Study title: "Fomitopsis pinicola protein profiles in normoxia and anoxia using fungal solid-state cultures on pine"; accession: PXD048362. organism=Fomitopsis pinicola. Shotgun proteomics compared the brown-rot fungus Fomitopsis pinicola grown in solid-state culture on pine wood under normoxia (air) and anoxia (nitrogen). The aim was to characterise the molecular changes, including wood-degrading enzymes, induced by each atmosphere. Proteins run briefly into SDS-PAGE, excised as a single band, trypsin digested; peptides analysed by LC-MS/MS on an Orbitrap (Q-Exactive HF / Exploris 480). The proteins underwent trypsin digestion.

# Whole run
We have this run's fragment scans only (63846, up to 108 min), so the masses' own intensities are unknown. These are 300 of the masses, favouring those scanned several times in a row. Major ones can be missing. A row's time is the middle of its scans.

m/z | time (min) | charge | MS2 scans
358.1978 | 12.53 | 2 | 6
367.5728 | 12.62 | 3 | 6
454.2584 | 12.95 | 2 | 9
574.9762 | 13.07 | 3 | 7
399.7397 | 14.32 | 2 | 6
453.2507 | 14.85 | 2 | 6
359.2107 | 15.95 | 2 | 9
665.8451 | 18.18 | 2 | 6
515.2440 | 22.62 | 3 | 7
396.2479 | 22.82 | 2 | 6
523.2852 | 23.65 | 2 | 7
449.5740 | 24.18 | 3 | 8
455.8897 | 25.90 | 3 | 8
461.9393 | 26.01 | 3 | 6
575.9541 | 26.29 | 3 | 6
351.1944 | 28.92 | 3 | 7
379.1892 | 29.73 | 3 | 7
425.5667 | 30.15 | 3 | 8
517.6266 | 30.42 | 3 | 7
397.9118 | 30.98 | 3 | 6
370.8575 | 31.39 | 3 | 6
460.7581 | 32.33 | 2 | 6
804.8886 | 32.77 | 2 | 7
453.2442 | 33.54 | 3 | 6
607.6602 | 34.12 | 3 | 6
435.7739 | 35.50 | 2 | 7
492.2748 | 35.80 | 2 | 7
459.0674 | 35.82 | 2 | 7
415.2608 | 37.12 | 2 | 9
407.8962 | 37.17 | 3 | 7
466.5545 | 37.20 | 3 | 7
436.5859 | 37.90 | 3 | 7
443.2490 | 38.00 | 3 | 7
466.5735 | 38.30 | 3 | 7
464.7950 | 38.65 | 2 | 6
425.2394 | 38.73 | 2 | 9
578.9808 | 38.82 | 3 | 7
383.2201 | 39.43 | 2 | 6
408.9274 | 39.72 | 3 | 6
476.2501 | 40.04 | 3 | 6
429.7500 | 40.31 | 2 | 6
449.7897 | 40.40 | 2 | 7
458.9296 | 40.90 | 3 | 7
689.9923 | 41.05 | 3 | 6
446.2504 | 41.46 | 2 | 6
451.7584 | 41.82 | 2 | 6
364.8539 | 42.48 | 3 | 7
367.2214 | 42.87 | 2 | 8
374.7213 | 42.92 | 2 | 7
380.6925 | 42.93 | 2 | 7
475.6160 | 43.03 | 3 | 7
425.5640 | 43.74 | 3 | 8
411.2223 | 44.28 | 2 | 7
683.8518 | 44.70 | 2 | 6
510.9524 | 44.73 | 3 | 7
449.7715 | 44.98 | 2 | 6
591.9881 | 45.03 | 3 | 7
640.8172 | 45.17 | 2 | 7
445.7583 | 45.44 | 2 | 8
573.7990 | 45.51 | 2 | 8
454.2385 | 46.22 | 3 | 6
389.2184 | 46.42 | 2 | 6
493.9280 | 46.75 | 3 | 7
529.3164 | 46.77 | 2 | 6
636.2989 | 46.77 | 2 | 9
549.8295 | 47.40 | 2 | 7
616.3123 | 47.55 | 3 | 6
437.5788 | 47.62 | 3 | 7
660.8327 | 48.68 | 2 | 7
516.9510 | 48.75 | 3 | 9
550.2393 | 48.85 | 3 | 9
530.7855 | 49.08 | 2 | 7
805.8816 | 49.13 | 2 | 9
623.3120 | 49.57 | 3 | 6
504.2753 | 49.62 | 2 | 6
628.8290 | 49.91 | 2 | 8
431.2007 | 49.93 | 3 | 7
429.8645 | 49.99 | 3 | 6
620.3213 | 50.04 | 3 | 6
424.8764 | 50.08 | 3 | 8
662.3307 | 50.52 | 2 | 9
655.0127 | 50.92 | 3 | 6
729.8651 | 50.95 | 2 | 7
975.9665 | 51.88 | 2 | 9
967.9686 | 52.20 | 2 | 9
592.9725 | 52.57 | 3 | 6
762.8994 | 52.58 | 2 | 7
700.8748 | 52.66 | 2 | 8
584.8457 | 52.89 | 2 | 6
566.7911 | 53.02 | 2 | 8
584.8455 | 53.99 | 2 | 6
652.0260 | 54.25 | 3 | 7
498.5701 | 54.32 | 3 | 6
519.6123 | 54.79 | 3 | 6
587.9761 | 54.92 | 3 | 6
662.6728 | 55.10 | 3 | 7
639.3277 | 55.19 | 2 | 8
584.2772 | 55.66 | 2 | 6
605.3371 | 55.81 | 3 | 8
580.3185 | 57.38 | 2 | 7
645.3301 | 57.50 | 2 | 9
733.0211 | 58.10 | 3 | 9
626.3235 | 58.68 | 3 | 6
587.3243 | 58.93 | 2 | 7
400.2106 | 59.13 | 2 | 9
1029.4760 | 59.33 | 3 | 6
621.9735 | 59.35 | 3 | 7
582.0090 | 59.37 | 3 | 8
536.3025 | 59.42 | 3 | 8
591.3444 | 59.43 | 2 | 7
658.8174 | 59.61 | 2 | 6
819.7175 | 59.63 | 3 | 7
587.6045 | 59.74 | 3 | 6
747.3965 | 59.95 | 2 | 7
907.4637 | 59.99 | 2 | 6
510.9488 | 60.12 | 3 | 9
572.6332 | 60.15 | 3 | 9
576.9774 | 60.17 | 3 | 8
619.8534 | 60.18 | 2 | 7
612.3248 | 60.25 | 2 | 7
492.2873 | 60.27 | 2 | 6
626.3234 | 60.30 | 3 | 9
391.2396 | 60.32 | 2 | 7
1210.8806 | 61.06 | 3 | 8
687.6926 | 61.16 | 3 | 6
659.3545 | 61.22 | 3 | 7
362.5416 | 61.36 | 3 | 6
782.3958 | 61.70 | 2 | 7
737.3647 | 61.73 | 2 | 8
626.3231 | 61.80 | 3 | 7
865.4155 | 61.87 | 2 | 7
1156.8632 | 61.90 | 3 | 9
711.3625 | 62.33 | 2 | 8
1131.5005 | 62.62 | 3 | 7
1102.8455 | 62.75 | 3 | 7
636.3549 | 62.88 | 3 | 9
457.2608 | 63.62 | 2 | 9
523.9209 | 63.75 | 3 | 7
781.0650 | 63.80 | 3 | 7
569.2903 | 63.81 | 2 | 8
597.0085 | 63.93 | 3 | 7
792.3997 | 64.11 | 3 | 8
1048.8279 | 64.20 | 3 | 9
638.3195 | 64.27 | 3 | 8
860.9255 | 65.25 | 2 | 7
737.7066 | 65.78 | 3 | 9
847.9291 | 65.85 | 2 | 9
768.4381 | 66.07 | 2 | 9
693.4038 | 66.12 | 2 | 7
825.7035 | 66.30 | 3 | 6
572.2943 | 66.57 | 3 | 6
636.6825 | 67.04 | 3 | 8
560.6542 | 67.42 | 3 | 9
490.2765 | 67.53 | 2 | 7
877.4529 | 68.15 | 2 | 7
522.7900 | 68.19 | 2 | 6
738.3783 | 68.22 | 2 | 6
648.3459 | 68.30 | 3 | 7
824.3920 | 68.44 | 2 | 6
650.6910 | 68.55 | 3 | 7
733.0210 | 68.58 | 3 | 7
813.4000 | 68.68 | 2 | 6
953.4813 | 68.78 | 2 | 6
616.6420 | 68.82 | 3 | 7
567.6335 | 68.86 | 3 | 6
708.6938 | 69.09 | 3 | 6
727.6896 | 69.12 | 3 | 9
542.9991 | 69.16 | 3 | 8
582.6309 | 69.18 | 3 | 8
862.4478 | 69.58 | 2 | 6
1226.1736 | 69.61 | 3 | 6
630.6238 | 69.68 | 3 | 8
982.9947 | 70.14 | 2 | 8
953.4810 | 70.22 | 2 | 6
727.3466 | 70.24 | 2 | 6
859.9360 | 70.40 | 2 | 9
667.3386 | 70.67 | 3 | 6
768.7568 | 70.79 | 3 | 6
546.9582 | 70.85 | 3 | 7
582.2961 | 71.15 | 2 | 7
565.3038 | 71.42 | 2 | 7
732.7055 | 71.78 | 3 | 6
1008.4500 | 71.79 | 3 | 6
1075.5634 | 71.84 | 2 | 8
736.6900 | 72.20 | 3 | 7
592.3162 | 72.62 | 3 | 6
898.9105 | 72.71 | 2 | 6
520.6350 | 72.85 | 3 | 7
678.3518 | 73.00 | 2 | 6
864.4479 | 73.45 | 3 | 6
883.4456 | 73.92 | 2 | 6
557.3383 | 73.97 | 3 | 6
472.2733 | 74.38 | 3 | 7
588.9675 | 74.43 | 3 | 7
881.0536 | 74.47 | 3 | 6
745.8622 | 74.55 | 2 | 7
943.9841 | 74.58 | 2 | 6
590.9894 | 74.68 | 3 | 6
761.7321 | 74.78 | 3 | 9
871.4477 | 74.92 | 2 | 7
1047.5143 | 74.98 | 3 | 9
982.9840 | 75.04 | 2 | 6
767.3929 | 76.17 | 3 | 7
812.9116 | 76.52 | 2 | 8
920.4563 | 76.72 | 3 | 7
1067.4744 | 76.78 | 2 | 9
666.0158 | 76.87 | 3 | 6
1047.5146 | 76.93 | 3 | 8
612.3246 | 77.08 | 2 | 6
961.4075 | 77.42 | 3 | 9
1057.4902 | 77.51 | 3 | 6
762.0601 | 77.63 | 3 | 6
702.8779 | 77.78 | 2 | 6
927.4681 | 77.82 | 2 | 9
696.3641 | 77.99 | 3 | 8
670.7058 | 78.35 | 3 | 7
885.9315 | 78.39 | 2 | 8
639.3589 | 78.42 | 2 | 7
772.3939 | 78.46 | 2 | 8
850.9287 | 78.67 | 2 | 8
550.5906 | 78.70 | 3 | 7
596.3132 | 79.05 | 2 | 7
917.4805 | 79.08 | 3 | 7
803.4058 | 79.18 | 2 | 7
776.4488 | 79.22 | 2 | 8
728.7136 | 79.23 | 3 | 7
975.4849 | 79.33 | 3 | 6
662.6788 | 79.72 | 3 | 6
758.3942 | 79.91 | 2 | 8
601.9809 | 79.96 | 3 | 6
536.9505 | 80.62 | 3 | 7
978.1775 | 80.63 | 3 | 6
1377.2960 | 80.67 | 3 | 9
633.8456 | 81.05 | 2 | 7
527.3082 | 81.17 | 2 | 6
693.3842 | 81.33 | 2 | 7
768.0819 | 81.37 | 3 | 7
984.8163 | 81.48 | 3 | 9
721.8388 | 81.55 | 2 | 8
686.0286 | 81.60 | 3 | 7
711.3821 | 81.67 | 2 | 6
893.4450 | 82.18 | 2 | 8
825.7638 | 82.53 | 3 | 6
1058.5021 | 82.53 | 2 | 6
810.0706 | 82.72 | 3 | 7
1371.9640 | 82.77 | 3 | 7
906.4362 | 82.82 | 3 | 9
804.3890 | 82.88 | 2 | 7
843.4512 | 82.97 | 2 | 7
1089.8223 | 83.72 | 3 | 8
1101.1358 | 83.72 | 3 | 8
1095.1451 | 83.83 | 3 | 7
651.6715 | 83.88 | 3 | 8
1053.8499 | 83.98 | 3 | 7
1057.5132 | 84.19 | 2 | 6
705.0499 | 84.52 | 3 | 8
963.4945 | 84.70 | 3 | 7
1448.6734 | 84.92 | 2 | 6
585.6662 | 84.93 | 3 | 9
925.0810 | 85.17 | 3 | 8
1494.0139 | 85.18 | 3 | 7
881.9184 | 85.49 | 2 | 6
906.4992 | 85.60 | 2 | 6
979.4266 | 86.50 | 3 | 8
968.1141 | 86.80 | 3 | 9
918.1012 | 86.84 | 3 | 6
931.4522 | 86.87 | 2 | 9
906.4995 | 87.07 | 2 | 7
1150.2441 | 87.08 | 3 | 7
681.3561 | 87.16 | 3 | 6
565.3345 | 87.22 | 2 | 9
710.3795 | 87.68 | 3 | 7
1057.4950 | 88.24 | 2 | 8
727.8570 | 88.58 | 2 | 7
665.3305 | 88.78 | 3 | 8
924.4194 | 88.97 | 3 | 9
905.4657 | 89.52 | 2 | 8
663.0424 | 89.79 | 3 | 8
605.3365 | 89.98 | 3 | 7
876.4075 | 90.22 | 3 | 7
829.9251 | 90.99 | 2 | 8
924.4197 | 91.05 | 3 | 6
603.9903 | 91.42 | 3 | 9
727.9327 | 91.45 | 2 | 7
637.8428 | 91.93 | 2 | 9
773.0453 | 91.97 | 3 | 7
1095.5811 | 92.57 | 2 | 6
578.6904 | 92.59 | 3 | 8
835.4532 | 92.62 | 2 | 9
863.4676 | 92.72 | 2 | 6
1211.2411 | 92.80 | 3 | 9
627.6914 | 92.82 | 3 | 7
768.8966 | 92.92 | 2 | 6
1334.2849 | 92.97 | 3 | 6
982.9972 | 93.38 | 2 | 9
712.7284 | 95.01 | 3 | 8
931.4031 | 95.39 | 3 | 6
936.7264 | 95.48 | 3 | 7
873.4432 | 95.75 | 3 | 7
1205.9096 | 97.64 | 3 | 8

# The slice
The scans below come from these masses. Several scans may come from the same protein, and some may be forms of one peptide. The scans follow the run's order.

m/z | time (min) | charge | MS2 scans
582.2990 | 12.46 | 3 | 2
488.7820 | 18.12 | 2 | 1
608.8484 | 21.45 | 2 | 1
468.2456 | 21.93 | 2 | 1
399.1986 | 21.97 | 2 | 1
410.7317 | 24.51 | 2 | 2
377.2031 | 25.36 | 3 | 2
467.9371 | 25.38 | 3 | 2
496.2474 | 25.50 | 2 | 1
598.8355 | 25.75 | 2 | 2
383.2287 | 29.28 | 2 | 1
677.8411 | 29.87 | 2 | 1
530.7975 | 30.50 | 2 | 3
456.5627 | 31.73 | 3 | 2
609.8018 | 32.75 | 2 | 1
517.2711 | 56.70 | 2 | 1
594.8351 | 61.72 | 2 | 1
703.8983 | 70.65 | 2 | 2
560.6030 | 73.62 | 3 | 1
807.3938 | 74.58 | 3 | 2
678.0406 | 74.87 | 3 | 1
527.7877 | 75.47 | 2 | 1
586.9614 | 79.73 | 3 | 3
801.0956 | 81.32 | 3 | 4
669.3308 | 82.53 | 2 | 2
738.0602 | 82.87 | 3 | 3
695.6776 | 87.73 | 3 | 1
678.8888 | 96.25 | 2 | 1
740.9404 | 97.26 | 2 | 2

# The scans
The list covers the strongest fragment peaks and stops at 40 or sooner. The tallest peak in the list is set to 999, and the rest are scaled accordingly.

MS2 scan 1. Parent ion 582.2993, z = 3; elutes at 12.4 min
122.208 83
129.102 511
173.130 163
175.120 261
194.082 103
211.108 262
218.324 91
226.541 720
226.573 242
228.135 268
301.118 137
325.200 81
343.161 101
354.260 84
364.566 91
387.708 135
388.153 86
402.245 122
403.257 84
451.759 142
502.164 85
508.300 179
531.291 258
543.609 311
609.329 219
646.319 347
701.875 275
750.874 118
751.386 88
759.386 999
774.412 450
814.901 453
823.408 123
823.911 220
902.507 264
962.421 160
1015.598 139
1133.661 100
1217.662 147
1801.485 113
Leading candidate: VQDGQSDIKKDEGVAR, 99%
Protein: L-lactate dehydrogenase (cytochrome) (FOMPIDRAFT_1023784, S8EAU3, Fomitopsis schrenkii)
Peaks accounted for: y1 175.120; b2-NH3 211.108; b2 228.135; QDG internal 301.118; b3 343.161; y7(2+) 387.708; y4 402.245; y8(2+) 451.759; y9(2+) 508.300; y5 531.291; y11(2+) 609.329; y6 646.319; y13(2+) 701.875; y14-NH3(2+) 750.874; y14(2+) 759.386; y7 774.412; y15-NH3(2+) 814.901; y15(2+) 823.408; y15(2+) iso1 823.911; y8 902.507; y9 1015.598; y11 1217.662

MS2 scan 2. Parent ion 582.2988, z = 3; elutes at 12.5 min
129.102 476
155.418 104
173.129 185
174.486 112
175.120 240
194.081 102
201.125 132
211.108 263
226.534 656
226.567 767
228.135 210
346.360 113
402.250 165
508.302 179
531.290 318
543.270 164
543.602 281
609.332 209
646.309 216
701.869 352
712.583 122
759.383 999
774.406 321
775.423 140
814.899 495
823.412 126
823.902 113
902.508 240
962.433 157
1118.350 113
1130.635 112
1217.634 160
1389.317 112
Same precursor as scan 1 and at about the same time. The peaks in common include scan 1's y6, y7, y8, y9(2+), y11(2+), y13(2+), y14(2+) and y15(2+).
Leading candidate: VQDGQSDIKKDEGVAR, 99%
Protein: L-lactate dehydrogenase (cytochrome) (FOMPIDRAFT_1023784, S8EAU3, Fomitopsis schrenkii)
Peaks accounted for: y1 175.120; b2-NH3 211.108; b2 228.135; y4 402.250; y9(2+) 508.302; y5 531.290; y11(2+) 609.332; y6 646.309; y13(2+) 701.869; y14(2+) 759.383; y7 774.406; y15-NH3(2+) 814.899; y15(2+) 823.412; y8 902.508; y10 1130.635; y11 1217.634

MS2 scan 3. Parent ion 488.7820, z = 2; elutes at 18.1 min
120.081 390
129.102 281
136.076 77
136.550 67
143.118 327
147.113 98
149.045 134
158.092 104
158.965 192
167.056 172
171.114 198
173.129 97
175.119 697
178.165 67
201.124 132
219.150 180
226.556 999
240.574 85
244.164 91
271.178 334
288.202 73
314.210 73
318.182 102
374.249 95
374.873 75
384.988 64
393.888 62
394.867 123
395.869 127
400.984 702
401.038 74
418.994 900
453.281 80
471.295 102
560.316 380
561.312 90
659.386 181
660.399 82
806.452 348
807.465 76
Leading candidate: AVFVADAKR, 98%
Protein: Protein kinase domain-containing protein (FOMPIDRAFT_1170595, S8DKX1, Fomitopsis schrenkii)
Peaks accounted for: immonium F 120.081; a2 143.118; y1-NH3 158.092; b2 171.114; y1 175.119; b3 318.182; y3 374.249; y5 560.316; y6 659.386; y7 806.452

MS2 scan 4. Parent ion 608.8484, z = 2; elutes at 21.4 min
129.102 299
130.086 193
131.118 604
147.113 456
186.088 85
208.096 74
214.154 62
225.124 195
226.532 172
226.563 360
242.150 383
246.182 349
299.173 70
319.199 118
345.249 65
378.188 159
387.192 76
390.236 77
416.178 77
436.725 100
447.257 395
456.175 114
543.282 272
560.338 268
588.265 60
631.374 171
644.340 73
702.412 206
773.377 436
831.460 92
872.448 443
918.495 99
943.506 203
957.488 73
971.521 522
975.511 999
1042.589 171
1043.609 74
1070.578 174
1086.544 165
Leading candidate: RGTEVTEVVVK, 99%
Protein: Protein kinase domain-containing protein (FOMPIDRAFT_1170595, S8DKX1, Fomitopsis schrenkii)
Peaks accounted for: y1-H2O 129.102; y1-NH3 130.086; y1 147.113; y2 246.182; y3 345.249; b7-H2O(2+) 378.188; b7(2+) 387.192; b8(2+) 436.725; b5 543.282; b6 644.340; b7 773.377; b8 872.448; b9 971.521; y10-H2O 1042.589; b10 1070.578
Another precursor seems to contribute: IQGSEAAIGATAK (2+, m/z 608.83): b2 242.150; b3 299.173; y3 319.199; y4 390.236; y5 447.257; y6 560.338; y7 631.374; y8 702.412; y9 831.460; y11 975.511

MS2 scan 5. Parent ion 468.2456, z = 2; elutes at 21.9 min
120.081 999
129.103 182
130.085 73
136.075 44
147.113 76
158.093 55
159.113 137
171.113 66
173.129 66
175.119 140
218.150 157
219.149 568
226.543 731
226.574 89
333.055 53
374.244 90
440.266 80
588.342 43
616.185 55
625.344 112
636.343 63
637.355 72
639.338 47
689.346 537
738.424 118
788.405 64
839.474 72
Leading candidate: FVGEEGVAK, 99%
Protein: L-lactate dehydrogenase (cytochrome) (FOMPIDRAFT_1023784, S8EAU3, Fomitopsis schrenkii)
Peaks accounted for: immonium F 120.081; y1-H2O 129.103; y1-NH3 130.085; y1 147.113; VA internal 171.113; y2 218.150; a2 219.149; y4 374.244; y7 689.346; y8 788.405

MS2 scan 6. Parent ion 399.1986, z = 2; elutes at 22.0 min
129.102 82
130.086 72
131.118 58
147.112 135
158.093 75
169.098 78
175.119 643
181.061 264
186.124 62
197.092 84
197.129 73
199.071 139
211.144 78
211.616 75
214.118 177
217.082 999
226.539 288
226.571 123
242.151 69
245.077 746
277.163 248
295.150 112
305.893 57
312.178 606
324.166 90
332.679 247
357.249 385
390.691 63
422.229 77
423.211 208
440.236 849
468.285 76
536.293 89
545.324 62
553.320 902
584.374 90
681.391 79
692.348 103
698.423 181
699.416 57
Leading candidate: DEAGLHR, 70%; other, 30%
Protein: Uncharacterized protein (FOMPIDRAFT_1059169, S8FMV1, Fomitopsis schrenkii), if the peptide is right
Peaks accounted for: y1-NH3 158.093; y1 175.119; a2 217.082; AGL internal 242.151; b2 245.077; y5(2+) 277.163; y2-NH3 295.150; y2 312.178; y6-H2O(2+) 332.679; y5-NH3 536.293; y5 553.320

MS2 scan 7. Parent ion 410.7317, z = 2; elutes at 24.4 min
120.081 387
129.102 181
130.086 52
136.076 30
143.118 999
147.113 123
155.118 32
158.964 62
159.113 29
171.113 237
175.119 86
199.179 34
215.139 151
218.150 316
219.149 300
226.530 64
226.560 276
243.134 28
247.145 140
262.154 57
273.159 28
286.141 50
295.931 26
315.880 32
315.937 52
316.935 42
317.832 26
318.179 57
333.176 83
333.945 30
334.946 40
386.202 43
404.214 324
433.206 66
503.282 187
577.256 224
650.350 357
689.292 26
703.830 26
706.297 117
Relative to scan 3, this peptide measures about 156.10 Da lighter. Recurring here: scan 3's b2 and b3. Shifted by that mass: scan 3's y3 to 218.150 (y2 here), y5 to 404.214 (y4 here), y6 to 503.282 (y5 here), y7 to 650.350 (y6 here).
Leading candidate: AVFVADAK, 99%
Protein: Protein kinase domain-containing protein (FOMPIDRAFT_1170595, S8DKX1, Fomitopsis schrenkii)
Peaks accounted for: immonium F 120.081; y1-H2O 129.102; y1-NH3 130.086; a2 143.118; y1 147.113; b2 171.113; y2 218.150; VF-CO internal 219.149; VF internal 247.145; VAD internal 286.141; b3 318.179; y3 333.176; y4-H2O 386.202; y4 404.214; FVAD internal 433.206; y5 503.282; y6 650.350

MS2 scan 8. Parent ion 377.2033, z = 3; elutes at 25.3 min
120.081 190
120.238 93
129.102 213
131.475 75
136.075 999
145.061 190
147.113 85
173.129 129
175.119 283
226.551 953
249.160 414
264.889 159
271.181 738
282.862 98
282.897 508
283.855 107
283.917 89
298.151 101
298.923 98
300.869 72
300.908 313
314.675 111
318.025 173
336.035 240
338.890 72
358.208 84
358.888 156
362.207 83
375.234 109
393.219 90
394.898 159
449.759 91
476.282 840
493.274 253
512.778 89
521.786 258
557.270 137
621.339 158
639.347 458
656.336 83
Leading candidate: SGSIEDLRPR, 99%
Protein: FAD dependent oxidoreductase domain-containing protein (FOMPIDRAFT_93426, S8DNT0, Fomitopsis schrenkii)
Peaks accounted for: b2 145.061; y1 175.119; y4(2+) 271.181; y6(2+) 393.219; y7(2+) 449.759; y8(2+) 493.274; y9-H2O(2+) 512.778; y9(2+) 521.786

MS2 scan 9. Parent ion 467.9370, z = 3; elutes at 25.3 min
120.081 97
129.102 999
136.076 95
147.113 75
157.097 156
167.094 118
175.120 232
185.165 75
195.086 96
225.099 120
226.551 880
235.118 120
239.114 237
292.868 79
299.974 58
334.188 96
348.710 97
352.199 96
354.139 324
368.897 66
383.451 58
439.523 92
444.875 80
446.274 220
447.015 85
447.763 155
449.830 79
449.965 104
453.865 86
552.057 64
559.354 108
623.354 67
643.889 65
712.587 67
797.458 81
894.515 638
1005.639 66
Leading candidate: GVLTHPTHIASLR, 99%
Protein: Protein kinase domain-containing protein (FOMPIDRAFT_1170595, S8DKX1, Fomitopsis schrenkii)
Peaks accounted for: a2 129.102; b2 157.097; y1 175.120; HP internal 235.118; TH internal 239.114; LTH-H2O internal 334.188; y6(2+) 348.710; LTH internal 352.199; y4 446.274; y8(2+) 447.763; y5 559.354; y11(2+) 623.354; y7 797.458; y8 894.515

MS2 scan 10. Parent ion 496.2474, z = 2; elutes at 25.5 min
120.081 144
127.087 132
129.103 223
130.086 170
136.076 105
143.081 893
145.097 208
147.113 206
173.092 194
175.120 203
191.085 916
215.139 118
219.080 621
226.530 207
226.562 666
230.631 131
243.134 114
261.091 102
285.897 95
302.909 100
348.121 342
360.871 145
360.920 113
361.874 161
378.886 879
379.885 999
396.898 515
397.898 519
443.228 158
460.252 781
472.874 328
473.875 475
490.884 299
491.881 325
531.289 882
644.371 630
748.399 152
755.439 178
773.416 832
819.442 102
Leading candidate: SMELAPSTR, 85%; other, 15%
Protein: Protein kinase domain-containing protein (FOMPIDRAFT_1170595, S8DKX1, Fomitopsis schrenkii)
Peaks accounted for: y1 175.120; a2 191.085; b2 219.080; y4(2+) 230.631; b3 348.121; y4-NH3 443.228; y4 460.252; y5 531.289; y6 644.371; y7 773.416

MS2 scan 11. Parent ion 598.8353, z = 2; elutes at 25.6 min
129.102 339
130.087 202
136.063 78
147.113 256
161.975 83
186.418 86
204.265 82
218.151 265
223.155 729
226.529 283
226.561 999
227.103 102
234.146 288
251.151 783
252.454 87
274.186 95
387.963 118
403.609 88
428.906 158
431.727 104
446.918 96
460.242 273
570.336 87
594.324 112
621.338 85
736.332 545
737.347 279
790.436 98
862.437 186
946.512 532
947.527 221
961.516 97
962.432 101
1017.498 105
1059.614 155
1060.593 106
Leading candidate: HLGVVDASTVAK, 99%
Protein: L-lactate dehydrogenase (cytochrome) (FOMPIDRAFT_1023784, S8EAU3, Fomitopsis schrenkii)
Peaks accounted for: y1-H2O 129.102; y1-NH3 130.087; y1 147.113; y2 218.151; a2 223.155; b2 251.151; b9-H2O(2+) 431.727; b6 621.338; y8 790.436; b9-H2O 862.437; b10-H2O 961.516; y11 1059.614

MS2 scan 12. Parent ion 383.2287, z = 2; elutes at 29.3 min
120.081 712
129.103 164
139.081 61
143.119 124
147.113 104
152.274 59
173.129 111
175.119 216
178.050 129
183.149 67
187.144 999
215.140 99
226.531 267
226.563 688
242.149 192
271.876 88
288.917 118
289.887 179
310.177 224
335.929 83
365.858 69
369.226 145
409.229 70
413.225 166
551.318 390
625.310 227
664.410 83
Leading candidate: TLFGVTK, 50%; other, 50%
Protein: F-box domain-containing protein (DAEQUDRAFT_765173, A0A165QS34, Daedalea quercina), if the peptide is right
Peaks accounted for: immonium F 120.081; y1-H2O 129.103; y1 147.113; a2 187.144; b2 215.140; y5 551.318; y6 664.410

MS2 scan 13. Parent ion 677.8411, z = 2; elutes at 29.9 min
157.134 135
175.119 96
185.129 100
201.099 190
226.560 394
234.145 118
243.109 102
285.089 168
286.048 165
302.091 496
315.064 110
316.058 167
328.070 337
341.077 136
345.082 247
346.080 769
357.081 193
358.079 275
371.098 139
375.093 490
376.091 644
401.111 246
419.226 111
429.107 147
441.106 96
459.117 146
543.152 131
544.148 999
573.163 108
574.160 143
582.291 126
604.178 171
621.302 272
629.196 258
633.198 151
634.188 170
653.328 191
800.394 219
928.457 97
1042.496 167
Leading candidate: LAQNQFAYNASK, 99%
Protein: NAD-binding protein (FOMPIDRAFT_1026145, S8F6J1, Fomitopsis schrenkii)
Peaks accounted for: a2 157.134; b2 185.129; y2 234.145; y4 419.226; y5 582.291; y11(2+) 621.302; y6 653.328; y7 800.394; y8 928.457; y9 1042.496

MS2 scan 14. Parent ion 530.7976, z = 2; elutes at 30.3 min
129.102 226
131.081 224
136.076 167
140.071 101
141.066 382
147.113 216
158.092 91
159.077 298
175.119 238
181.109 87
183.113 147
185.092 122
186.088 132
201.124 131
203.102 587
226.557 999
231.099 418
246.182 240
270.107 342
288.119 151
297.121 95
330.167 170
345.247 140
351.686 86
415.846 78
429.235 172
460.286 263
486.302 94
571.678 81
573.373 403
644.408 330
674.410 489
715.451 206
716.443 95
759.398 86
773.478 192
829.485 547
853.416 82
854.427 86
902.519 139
Relative to scan 4, the neutral mass is about 156.10 Da lighter. Shared peaks include that scan's y1, y2 and y3.
Leading candidate: GTEVTEVVVK, 99%
Protein: Protein kinase domain-containing protein (FOMPIDRAFT_1170595, S8DKX1, Fomitopsis schrenkii)
Peaks accounted for: y1-H2O 129.102; a2 131.081; b2-H2O 141.066; y1 147.113; b2 159.077; y2 246.182; b3-H2O 270.107; b3 288.119; TEV internal 330.167; y3 345.247; VTEV internal 429.235; y6 674.410; y7 773.478; y8 902.519

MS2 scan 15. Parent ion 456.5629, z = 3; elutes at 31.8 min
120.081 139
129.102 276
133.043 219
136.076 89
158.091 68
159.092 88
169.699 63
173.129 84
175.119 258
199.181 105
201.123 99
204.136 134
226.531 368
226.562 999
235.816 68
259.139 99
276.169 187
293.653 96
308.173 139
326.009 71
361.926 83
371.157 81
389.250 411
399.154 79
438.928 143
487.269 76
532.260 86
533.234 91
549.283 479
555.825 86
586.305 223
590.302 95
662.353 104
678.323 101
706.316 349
Leading candidate: LGHPDGELC[+57.0215]LTR, 99%
Protein: L-lactate dehydrogenase (cytochrome) (FOMPIDRAFT_1023784, S8EAU3, Fomitopsis schrenkii)
Peaks accounted for: immonium C(cam) 133.043; y1-NH3 158.091; y1 175.119; y2-NH3 259.139; y2 276.169; b3 308.173; y3 389.250; PDGE internal 399.154; y4-NH3 532.260; y4 549.283; a7 678.323; b7 706.316

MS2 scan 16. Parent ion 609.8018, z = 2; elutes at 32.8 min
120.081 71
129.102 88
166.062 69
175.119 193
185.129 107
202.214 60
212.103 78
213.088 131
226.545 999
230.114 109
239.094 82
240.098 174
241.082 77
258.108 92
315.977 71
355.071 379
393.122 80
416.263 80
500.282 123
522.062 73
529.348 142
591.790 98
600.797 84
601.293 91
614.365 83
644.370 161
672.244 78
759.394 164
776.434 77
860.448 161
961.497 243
Leading candidate: QETTDDILQR, 99%
Protein: FAD dependent oxidoreductase domain-containing protein (FOMPIDRAFT_93426, S8DNT0, Fomitopsis schrenkii)
Peaks accounted for: y1 175.119; a2 230.114; b2-H2O 240.098; b2-NH3 241.082; b2 258.108; y3 416.263; y4 529.348; p-H2O(2+) 600.797; p-NH3(2+) 601.293; y5 644.370; b6-H2O 672.244; y6 759.394; y7 860.448; y8 961.497

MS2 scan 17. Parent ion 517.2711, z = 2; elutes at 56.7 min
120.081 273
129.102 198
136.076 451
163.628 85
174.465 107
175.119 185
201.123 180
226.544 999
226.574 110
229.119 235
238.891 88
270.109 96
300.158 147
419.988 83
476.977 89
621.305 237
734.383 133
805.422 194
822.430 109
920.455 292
Leading candidate: IDALTDMVR, 99%
Protein: Protein kinase domain-containing protein (FOMPIDRAFT_1170595, S8DKX1, Fomitopsis schrenkii)
Peaks accounted for: y1 175.119; a2 201.123; b2 229.119; b3 300.158; y5 621.305; y6 734.383; y7 805.422; y8 920.455

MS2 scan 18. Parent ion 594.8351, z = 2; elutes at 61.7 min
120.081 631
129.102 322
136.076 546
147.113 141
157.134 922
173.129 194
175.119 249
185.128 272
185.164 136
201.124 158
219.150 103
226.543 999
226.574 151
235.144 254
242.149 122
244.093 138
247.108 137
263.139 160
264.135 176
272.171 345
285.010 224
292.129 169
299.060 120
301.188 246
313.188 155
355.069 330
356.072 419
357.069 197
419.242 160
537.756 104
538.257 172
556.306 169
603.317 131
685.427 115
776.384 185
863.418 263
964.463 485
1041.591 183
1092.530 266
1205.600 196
Leading candidate: QFVELLASPGK, 65%; SM[+15.9949]RLGRLSPR, 5%; other, 30%
Protein: Condensation domain-containing protein (FOMPIDRAFT_1113991, S8FT40, Fomitopsis schrenkii), if the peptide is right
Fragments explained for the leading candidate: immonium F 120.081; y1-H2O 129.102; y1 147.113; y3 301.188; y7 685.427
Another precursor seems to contribute: AIQYVLQTSGYHFPR (3+, m/z 593.98): y1 175.119; b2 185.128; y2 272.171; b3 313.188; y3 419.242; y6 776.384; y7 863.418; y8 964.463; y9 1092.530; y10 1205.600

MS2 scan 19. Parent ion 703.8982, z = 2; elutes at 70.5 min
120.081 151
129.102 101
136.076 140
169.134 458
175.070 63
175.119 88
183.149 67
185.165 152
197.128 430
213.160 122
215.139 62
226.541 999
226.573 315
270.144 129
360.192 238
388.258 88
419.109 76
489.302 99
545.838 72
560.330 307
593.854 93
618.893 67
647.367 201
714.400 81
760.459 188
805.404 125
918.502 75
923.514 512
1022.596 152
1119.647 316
Leading candidate: SSLPVYISATALGK, 99%
Protein: L-lactate dehydrogenase (cytochrome) (FOMPIDRAFT_1023784, S8EAU3, Fomitopsis schrenkii)
Peaks accounted for: y1-H2O 129.102; immonium Y 136.076; b2 175.070; b3-H2O 270.144; PVY internal 360.192; y4 388.258; y5 489.302; y6 560.330; y7 647.367; y8 760.459; b9 918.502; y9 923.514; y10 1022.596; y11 1119.647

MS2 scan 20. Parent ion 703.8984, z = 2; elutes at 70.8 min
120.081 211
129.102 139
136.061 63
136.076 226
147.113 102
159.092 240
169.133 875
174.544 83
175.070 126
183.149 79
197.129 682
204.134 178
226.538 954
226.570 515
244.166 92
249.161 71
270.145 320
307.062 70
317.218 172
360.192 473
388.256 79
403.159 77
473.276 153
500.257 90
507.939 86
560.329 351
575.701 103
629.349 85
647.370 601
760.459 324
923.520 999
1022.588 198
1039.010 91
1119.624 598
The same precursor as scan 19 and at about the same time. Recurring here: that scan's b2, y4, y7, y8, y9 and y10.
Leading candidate: SSLPVYISATALGK, 99%
Protein: L-lactate dehydrogenase (cytochrome) (FOMPIDRAFT_1023784, S8EAU3, Fomitopsis schrenkii)
Peaks accounted for: y1-H2O 129.102; immonium Y 136.076; y1 147.113; PV-CO internal 169.133; b2 175.070; PV internal 197.129; y2 204.134; b3-H2O 270.145; y3 317.218; PVY internal 360.192; y4 388.256; LPVY internal 473.276; y7 647.370; y8 760.459; y9 923.520; y10 1022.588

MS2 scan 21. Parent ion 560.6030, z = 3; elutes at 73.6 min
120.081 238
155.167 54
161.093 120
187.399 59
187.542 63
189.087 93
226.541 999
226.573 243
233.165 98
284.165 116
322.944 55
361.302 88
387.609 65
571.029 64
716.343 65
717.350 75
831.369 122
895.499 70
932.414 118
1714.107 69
Leading candidate: TSLFGELTDDVSMHK, 90%
Protein: NADH:ubiquinone oxidoreductase intermediate-associated protein 30 domain-containing protein (FOMPIDRAFT_1128024, S8F7R2, Fomitopsis schrenkii)
Peaks accounted for: immonium F 120.081; a2 161.093; b2 189.087; b3-H2O 284.165; y6 716.343; y7 831.369; y8 932.414

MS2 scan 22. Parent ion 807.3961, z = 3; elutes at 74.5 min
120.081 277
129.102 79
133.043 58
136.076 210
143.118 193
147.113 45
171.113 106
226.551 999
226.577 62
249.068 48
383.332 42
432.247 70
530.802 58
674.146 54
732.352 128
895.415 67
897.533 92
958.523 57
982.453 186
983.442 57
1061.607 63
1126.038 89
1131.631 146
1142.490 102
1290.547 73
Leading candidate: AVGVGRPFLYAFC[+57.0215]SYGQDGVEK, 90%
Protein: L-lactate dehydrogenase (cytochrome) (FOMPIDRAFT_1023784, S8EAU3, Fomitopsis schrenkii)
Peaks accounted for: immonium F 120.081; y1-H2O 129.102; immonium C(cam) 133.043; immonium Y 136.076; a2 143.118; y1 147.113; b2 171.113; y4 432.247; b10(2+) 530.802; y7 732.352; y8 895.415; b9 897.533; y9 982.453; b11 1131.631; y10 1142.490

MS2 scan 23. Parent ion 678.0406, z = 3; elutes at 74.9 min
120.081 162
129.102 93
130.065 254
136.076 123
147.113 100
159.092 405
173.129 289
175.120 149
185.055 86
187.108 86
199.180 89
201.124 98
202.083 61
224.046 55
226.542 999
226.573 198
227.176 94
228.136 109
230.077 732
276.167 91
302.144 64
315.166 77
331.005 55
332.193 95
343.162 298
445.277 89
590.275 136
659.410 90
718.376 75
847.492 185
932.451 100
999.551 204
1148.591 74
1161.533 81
Leading candidate: ILRDVTSVDWSTTILGQK, 99%
Protein: L-lactate dehydrogenase (cytochrome) (FOMPIDRAFT_1023784, S8EAU3, Fomitopsis schrenkii)
Peaks accounted for: y1-H2O 129.102; y1 147.113; immonium W 159.092; a2 199.180; b2 227.176; y3-NH3 315.166; y3 332.193; y4 445.277; y6 659.410; y13(2+) 718.376; y8 847.492; b9 999.551; y10 1148.591

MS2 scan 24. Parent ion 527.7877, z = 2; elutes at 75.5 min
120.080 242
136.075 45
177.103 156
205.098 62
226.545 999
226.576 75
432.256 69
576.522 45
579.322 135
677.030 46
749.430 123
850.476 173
Leading candidate: GFTGLFSGLR, 90%
Protein: Mitochondrial import inner membrane translocase subunit Tim21 (FOMPIDRAFT_1125111, S8E2T6, Fomitopsis schrenkii)
Peaks accounted for: immonium F 120.080; a2 177.103; b2 205.098; y4 432.256; y5 579.322; y7 749.430; y8 850.476

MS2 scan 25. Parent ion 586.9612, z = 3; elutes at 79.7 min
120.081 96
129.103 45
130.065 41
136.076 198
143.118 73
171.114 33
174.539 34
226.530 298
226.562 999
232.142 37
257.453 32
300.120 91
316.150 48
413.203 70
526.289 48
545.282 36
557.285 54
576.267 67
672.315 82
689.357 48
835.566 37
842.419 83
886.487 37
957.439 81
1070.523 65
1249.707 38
Leading candidate: YPSDILLDGIDWHSK, 90%
Protein: Protein kinase domain-containing protein (FOMPIDRAFT_1170595, S8DKX1, Fomitopsis schrenkii)
Peaks accounted for: y1-H2O 129.103; immonium Y 136.076; PSD internal 300.120; SDI internal 316.150; y7-NH3(2+) 413.203; PSDIL internal 526.289; y4 557.285; b5 576.267; y5 672.315; b6 689.357; y7 842.419; y8 957.439; y9 1070.523

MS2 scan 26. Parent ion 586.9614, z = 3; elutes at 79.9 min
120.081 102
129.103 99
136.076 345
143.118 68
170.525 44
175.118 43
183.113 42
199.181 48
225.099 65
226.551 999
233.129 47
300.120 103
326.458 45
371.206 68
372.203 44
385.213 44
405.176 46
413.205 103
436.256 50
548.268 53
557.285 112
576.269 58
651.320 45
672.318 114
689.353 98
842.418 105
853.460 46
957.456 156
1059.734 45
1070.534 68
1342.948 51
Same precursor as scan 25 and at about the same time. Recurring here: scan 25's b5, b6, y4, y5, y7, y8 and y9.
Leading candidate: YPSDILLDGIDWHSK, 99%
Protein: Protein kinase domain-containing protein (FOMPIDRAFT_1170595, S8DKX1, Fomitopsis schrenkii)
Peaks accounted for: y1-H2O 129.103; immonium Y 136.076; a2 233.129; PSD internal 300.120; y3 371.206; PSDI internal 413.205; y4 557.285; b5 576.269; y5 672.318; b6 689.353; y7 842.418; y8 957.456; y9 1070.534

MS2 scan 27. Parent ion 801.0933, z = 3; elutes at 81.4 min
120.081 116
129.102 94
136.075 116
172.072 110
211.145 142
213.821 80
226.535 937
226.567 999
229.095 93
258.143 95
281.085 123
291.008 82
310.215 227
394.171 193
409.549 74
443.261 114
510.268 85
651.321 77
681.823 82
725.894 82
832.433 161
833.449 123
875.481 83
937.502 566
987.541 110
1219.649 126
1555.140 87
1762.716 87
Leading candidate: GNGSIVPLVMDVTDKESIIASQK, 90%
Protein: NAD-binding protein (FOMPIDRAFT_1026145, S8F6J1, Fomitopsis schrenkii)
Peaks accounted for: y1-H2O 129.102; b2 172.072; b3 229.095; y2-NH3 258.143; IVP internal 310.215; b6-H2O 510.268; y15(2+) 832.433; y8 875.481; y17(2+) 937.502; y11 1219.649

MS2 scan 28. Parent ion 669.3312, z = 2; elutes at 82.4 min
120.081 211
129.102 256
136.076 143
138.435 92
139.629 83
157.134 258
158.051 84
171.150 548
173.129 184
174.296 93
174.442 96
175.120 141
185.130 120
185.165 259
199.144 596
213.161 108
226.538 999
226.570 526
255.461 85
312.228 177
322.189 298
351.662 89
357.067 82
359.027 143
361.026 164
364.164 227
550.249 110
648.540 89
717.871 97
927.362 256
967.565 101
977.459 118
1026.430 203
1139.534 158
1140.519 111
Leading candidate: VVLVDFDWC[+57.0215]GK, 99%
Protein: Protein kinase domain-containing protein (FOMPIDRAFT_1170595, S8DKX1, Fomitopsis schrenkii)
Peaks accounted for: immonium F 120.081; y1-H2O 129.102; a2 171.150; b2 199.144; b3 312.228; y3 364.164; y4 550.249; y7 927.362; y8 1026.430; y9 1139.534

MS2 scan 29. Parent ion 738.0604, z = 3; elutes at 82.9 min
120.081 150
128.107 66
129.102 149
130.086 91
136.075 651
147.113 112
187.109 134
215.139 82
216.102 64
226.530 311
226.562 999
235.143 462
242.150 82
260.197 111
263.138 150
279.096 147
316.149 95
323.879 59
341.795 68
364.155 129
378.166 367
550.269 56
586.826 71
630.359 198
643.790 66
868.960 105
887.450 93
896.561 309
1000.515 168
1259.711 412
Leading candidate: VYDVTDFLPEHPGGQAIILK, 90%
Protein: L-lactate dehydrogenase (cytochrome) (FOMPIDRAFT_1023784, S8EAU3, Fomitopsis schrenkii)
Peaks accounted for: immonium F 120.081; y1-H2O 129.102; y1-NH3 130.086; immonium Y 136.075; y1 147.113; a2 235.143; y2 260.197; b2 263.138; YD internal 279.096; DVT internal 316.149; b3 378.166; y12(2+) 630.359; y9 896.561; y12 1259.711

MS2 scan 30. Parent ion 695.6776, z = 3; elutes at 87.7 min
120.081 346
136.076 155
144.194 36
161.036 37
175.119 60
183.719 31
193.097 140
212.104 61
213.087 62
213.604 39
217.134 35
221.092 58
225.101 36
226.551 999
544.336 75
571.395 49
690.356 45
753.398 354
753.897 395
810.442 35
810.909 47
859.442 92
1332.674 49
Leading candidate: GYFPDPNFEIFVDGGVRR, 90%
Protein: L-lactate dehydrogenase (cytochrome) (FOMPIDRAFT_1023784, S8EAU3, Fomitopsis schrenkii)
Peaks accounted for: immonium F 120.081; immonium Y 136.076; y1 175.119; a2 193.097; PN internal 212.104; PD internal 213.087; b2 221.092; y5 544.336; y13(2+) 753.398; y13(2+) iso1 753.897; y14(2+) 810.909; y15(2+) 859.442

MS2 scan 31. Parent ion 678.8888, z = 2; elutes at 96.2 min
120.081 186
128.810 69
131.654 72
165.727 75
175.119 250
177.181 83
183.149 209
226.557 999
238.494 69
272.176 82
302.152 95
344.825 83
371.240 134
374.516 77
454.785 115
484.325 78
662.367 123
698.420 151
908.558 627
Leading candidate: IGMFPIVLDVPR, 99%
Protein: Condensation domain-containing protein (FOMPIDRAFT_1113991, S8FT40, Fomitopsis schrenkii)
Peaks accounted for: immonium F 120.081; y1 175.119; b3 302.152; y3 371.240; y8(2+) 454.785; y6 698.420; y8 908.558

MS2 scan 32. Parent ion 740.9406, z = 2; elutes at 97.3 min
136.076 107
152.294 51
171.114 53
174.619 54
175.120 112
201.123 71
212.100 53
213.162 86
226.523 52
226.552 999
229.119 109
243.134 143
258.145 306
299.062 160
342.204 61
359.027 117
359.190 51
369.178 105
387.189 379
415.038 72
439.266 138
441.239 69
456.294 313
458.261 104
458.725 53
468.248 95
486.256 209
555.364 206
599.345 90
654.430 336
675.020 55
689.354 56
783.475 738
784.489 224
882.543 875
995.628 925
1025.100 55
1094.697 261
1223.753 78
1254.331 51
Leading candidate: SGLEVLVEVVPALR, 99%
Protein: L-lactate dehydrogenase (cytochrome) (FOMPIDRAFT_1023784, S8EAU3, Fomitopsis schrenkii)
Peaks accounted for: GL internal 171.114; y1 175.120; EV-CO internal 201.123; VL internal 213.162; EV internal 229.119; LE internal 243.134; b3 258.145; LEV internal 342.204; b4-H2O 369.178; b4 387.189; y4-NH3 439.266; y4 456.294; a5 458.261; b5-H2O 468.248; b5 486.256; y5 555.364; b6 599.345; y6 654.430; y7 783.475; y8 882.543; y9 995.628; y10 1094.697

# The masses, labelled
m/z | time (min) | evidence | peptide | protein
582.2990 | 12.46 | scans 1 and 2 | VQDGQSDIKKDEGVAR | L-lactate dehydrogenase (cytochrome) (S8EAU3)
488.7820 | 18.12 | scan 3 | AVFVADAKR | Protein kinase domain-containing protein (S8DKX1)
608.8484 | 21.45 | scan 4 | RGTEVTEVVVK | Protein kinase domain-containing protein (S8DKX1)
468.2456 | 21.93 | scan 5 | FVGEEGVAK | L-lactate dehydrogenase (cytochrome) (S8EAU3)
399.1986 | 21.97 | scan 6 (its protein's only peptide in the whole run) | DEAGLHR (uncertain) | Uncharacterized protein (S8FMV1), if the peptide is right (rests on one peptide)
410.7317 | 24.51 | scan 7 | AVFVADAK | Protein kinase domain-containing protein (S8DKX1)
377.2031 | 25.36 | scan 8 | SGSIEDLRPR | FAD dependent oxidoreductase domain-containing protein (S8DNT0)
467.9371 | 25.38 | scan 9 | GVLTHPTHIASLR | Protein kinase domain-containing protein (S8DKX1)
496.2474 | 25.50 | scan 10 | SMELAPSTR | Protein kinase domain-containing protein (S8DKX1)
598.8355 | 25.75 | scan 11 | HLGVVDASTVAK | L-lactate dehydrogenase (cytochrome) (S8EAU3)
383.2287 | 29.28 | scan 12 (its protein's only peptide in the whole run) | TLFGVTK (only a guess) | F-box domain-containing protein (A0A165QS34), if the peptide is right (rests on one peptide)
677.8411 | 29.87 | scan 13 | LAQNQFAYNASK | NAD-binding protein (S8F6J1)
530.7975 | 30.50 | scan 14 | GTEVTEVVVK | Protein kinase domain-containing protein (S8DKX1)
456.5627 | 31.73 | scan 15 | LGHPDGELC[+57.0215]LTR | L-lactate dehydrogenase (cytochrome) (S8EAU3)
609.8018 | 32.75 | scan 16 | QETTDDILQR | FAD dependent oxidoreductase domain-containing protein (S8DNT0)
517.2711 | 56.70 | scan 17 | IDALTDMVR | Protein kinase domain-containing protein (S8DKX1)
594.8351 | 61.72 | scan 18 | QFVELLASPGK (uncertain) | Condensation domain-containing protein (S8FT40), if the peptide is right
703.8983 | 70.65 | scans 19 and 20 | SSLPVYISATALGK | L-lactate dehydrogenase (cytochrome) (S8EAU3)
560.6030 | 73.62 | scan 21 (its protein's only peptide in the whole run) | TSLFGELTDDVSMHK | NADH:ubiquinone oxidoreductase intermediate-associated protein 30 domain-containing protein (S8F7R2) (rests on one peptide)
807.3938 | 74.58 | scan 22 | AVGVGRPFLYAFC[+57.0215]SYGQDGVEK | L-lactate dehydrogenase (cytochrome) (S8EAU3)
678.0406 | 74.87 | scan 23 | ILRDVTSVDWSTTILGQK | L-lactate dehydrogenase (cytochrome) (S8EAU3)
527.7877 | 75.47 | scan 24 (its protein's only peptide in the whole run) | GFTGLFSGLR | Mitochondrial import inner membrane translocase subunit Tim21 (S8E2T6) (rests on one peptide)
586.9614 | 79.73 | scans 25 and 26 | YPSDILLDGIDWHSK | Protein kinase domain-containing protein (S8DKX1)
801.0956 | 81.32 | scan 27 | GNGSIVPLVMDVTDKESIIASQK | NAD-binding protein (S8F6J1)
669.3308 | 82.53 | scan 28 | VVLVDFDWC[+57.0215]GK | Protein kinase domain-containing protein (S8DKX1)
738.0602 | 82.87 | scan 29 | VYDVTDFLPEHPGGQAIILK | L-lactate dehydrogenase (cytochrome) (S8EAU3)
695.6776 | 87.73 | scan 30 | GYFPDPNFEIFVDGGVRR | L-lactate dehydrogenase (cytochrome) (S8EAU3)
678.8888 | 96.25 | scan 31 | IGMFPIVLDVPR | Condensation domain-containing protein (S8FT40)
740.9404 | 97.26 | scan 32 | SGLEVLVEVVPALR | L-lactate dehydrogenase (cytochrome) (S8EAU3)

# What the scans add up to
- Scans 1, 2, 5, 11, 15, 19, 20, 22, 23, 29, 30 and 32: 10 peptides of L-lactate dehydrogenase (cytochrome) (FOMPIDRAFT_1023784, S8EAU3, Fomitopsis schrenkii). These scans cover residues 29-48, 76-87, 160-203, 283-307, 370-383, 386-403 and 417-438 of its 502 residues.
- Scans 3, 4, 7, 9, 10, 14, 17, 25, 26 and 28: 9 peptides of Protein kinase domain-containing protein (FOMPIDRAFT_1170595, S8DKX1, Fomitopsis schrenkii). These scans cover residues 141-149, 306-314, 370-388, 436-448, 476-486 and 492-506 of its 535 residues.
- Scans 8 and 16: 2 peptides of FAD dependent oxidoreductase domain-containing protein (FOMPIDRAFT_93426, S8DNT0, Fomitopsis schrenkii). These scans cover residues 208-217 and 235-244 of its 312 residues.
- Scans 13 and 27: 2 peptides of NAD-binding protein (FOMPIDRAFT_1026145, S8F6J1, Fomitopsis schrenkii). These scans cover residues 65-87 and 188-199 of its 299 residues.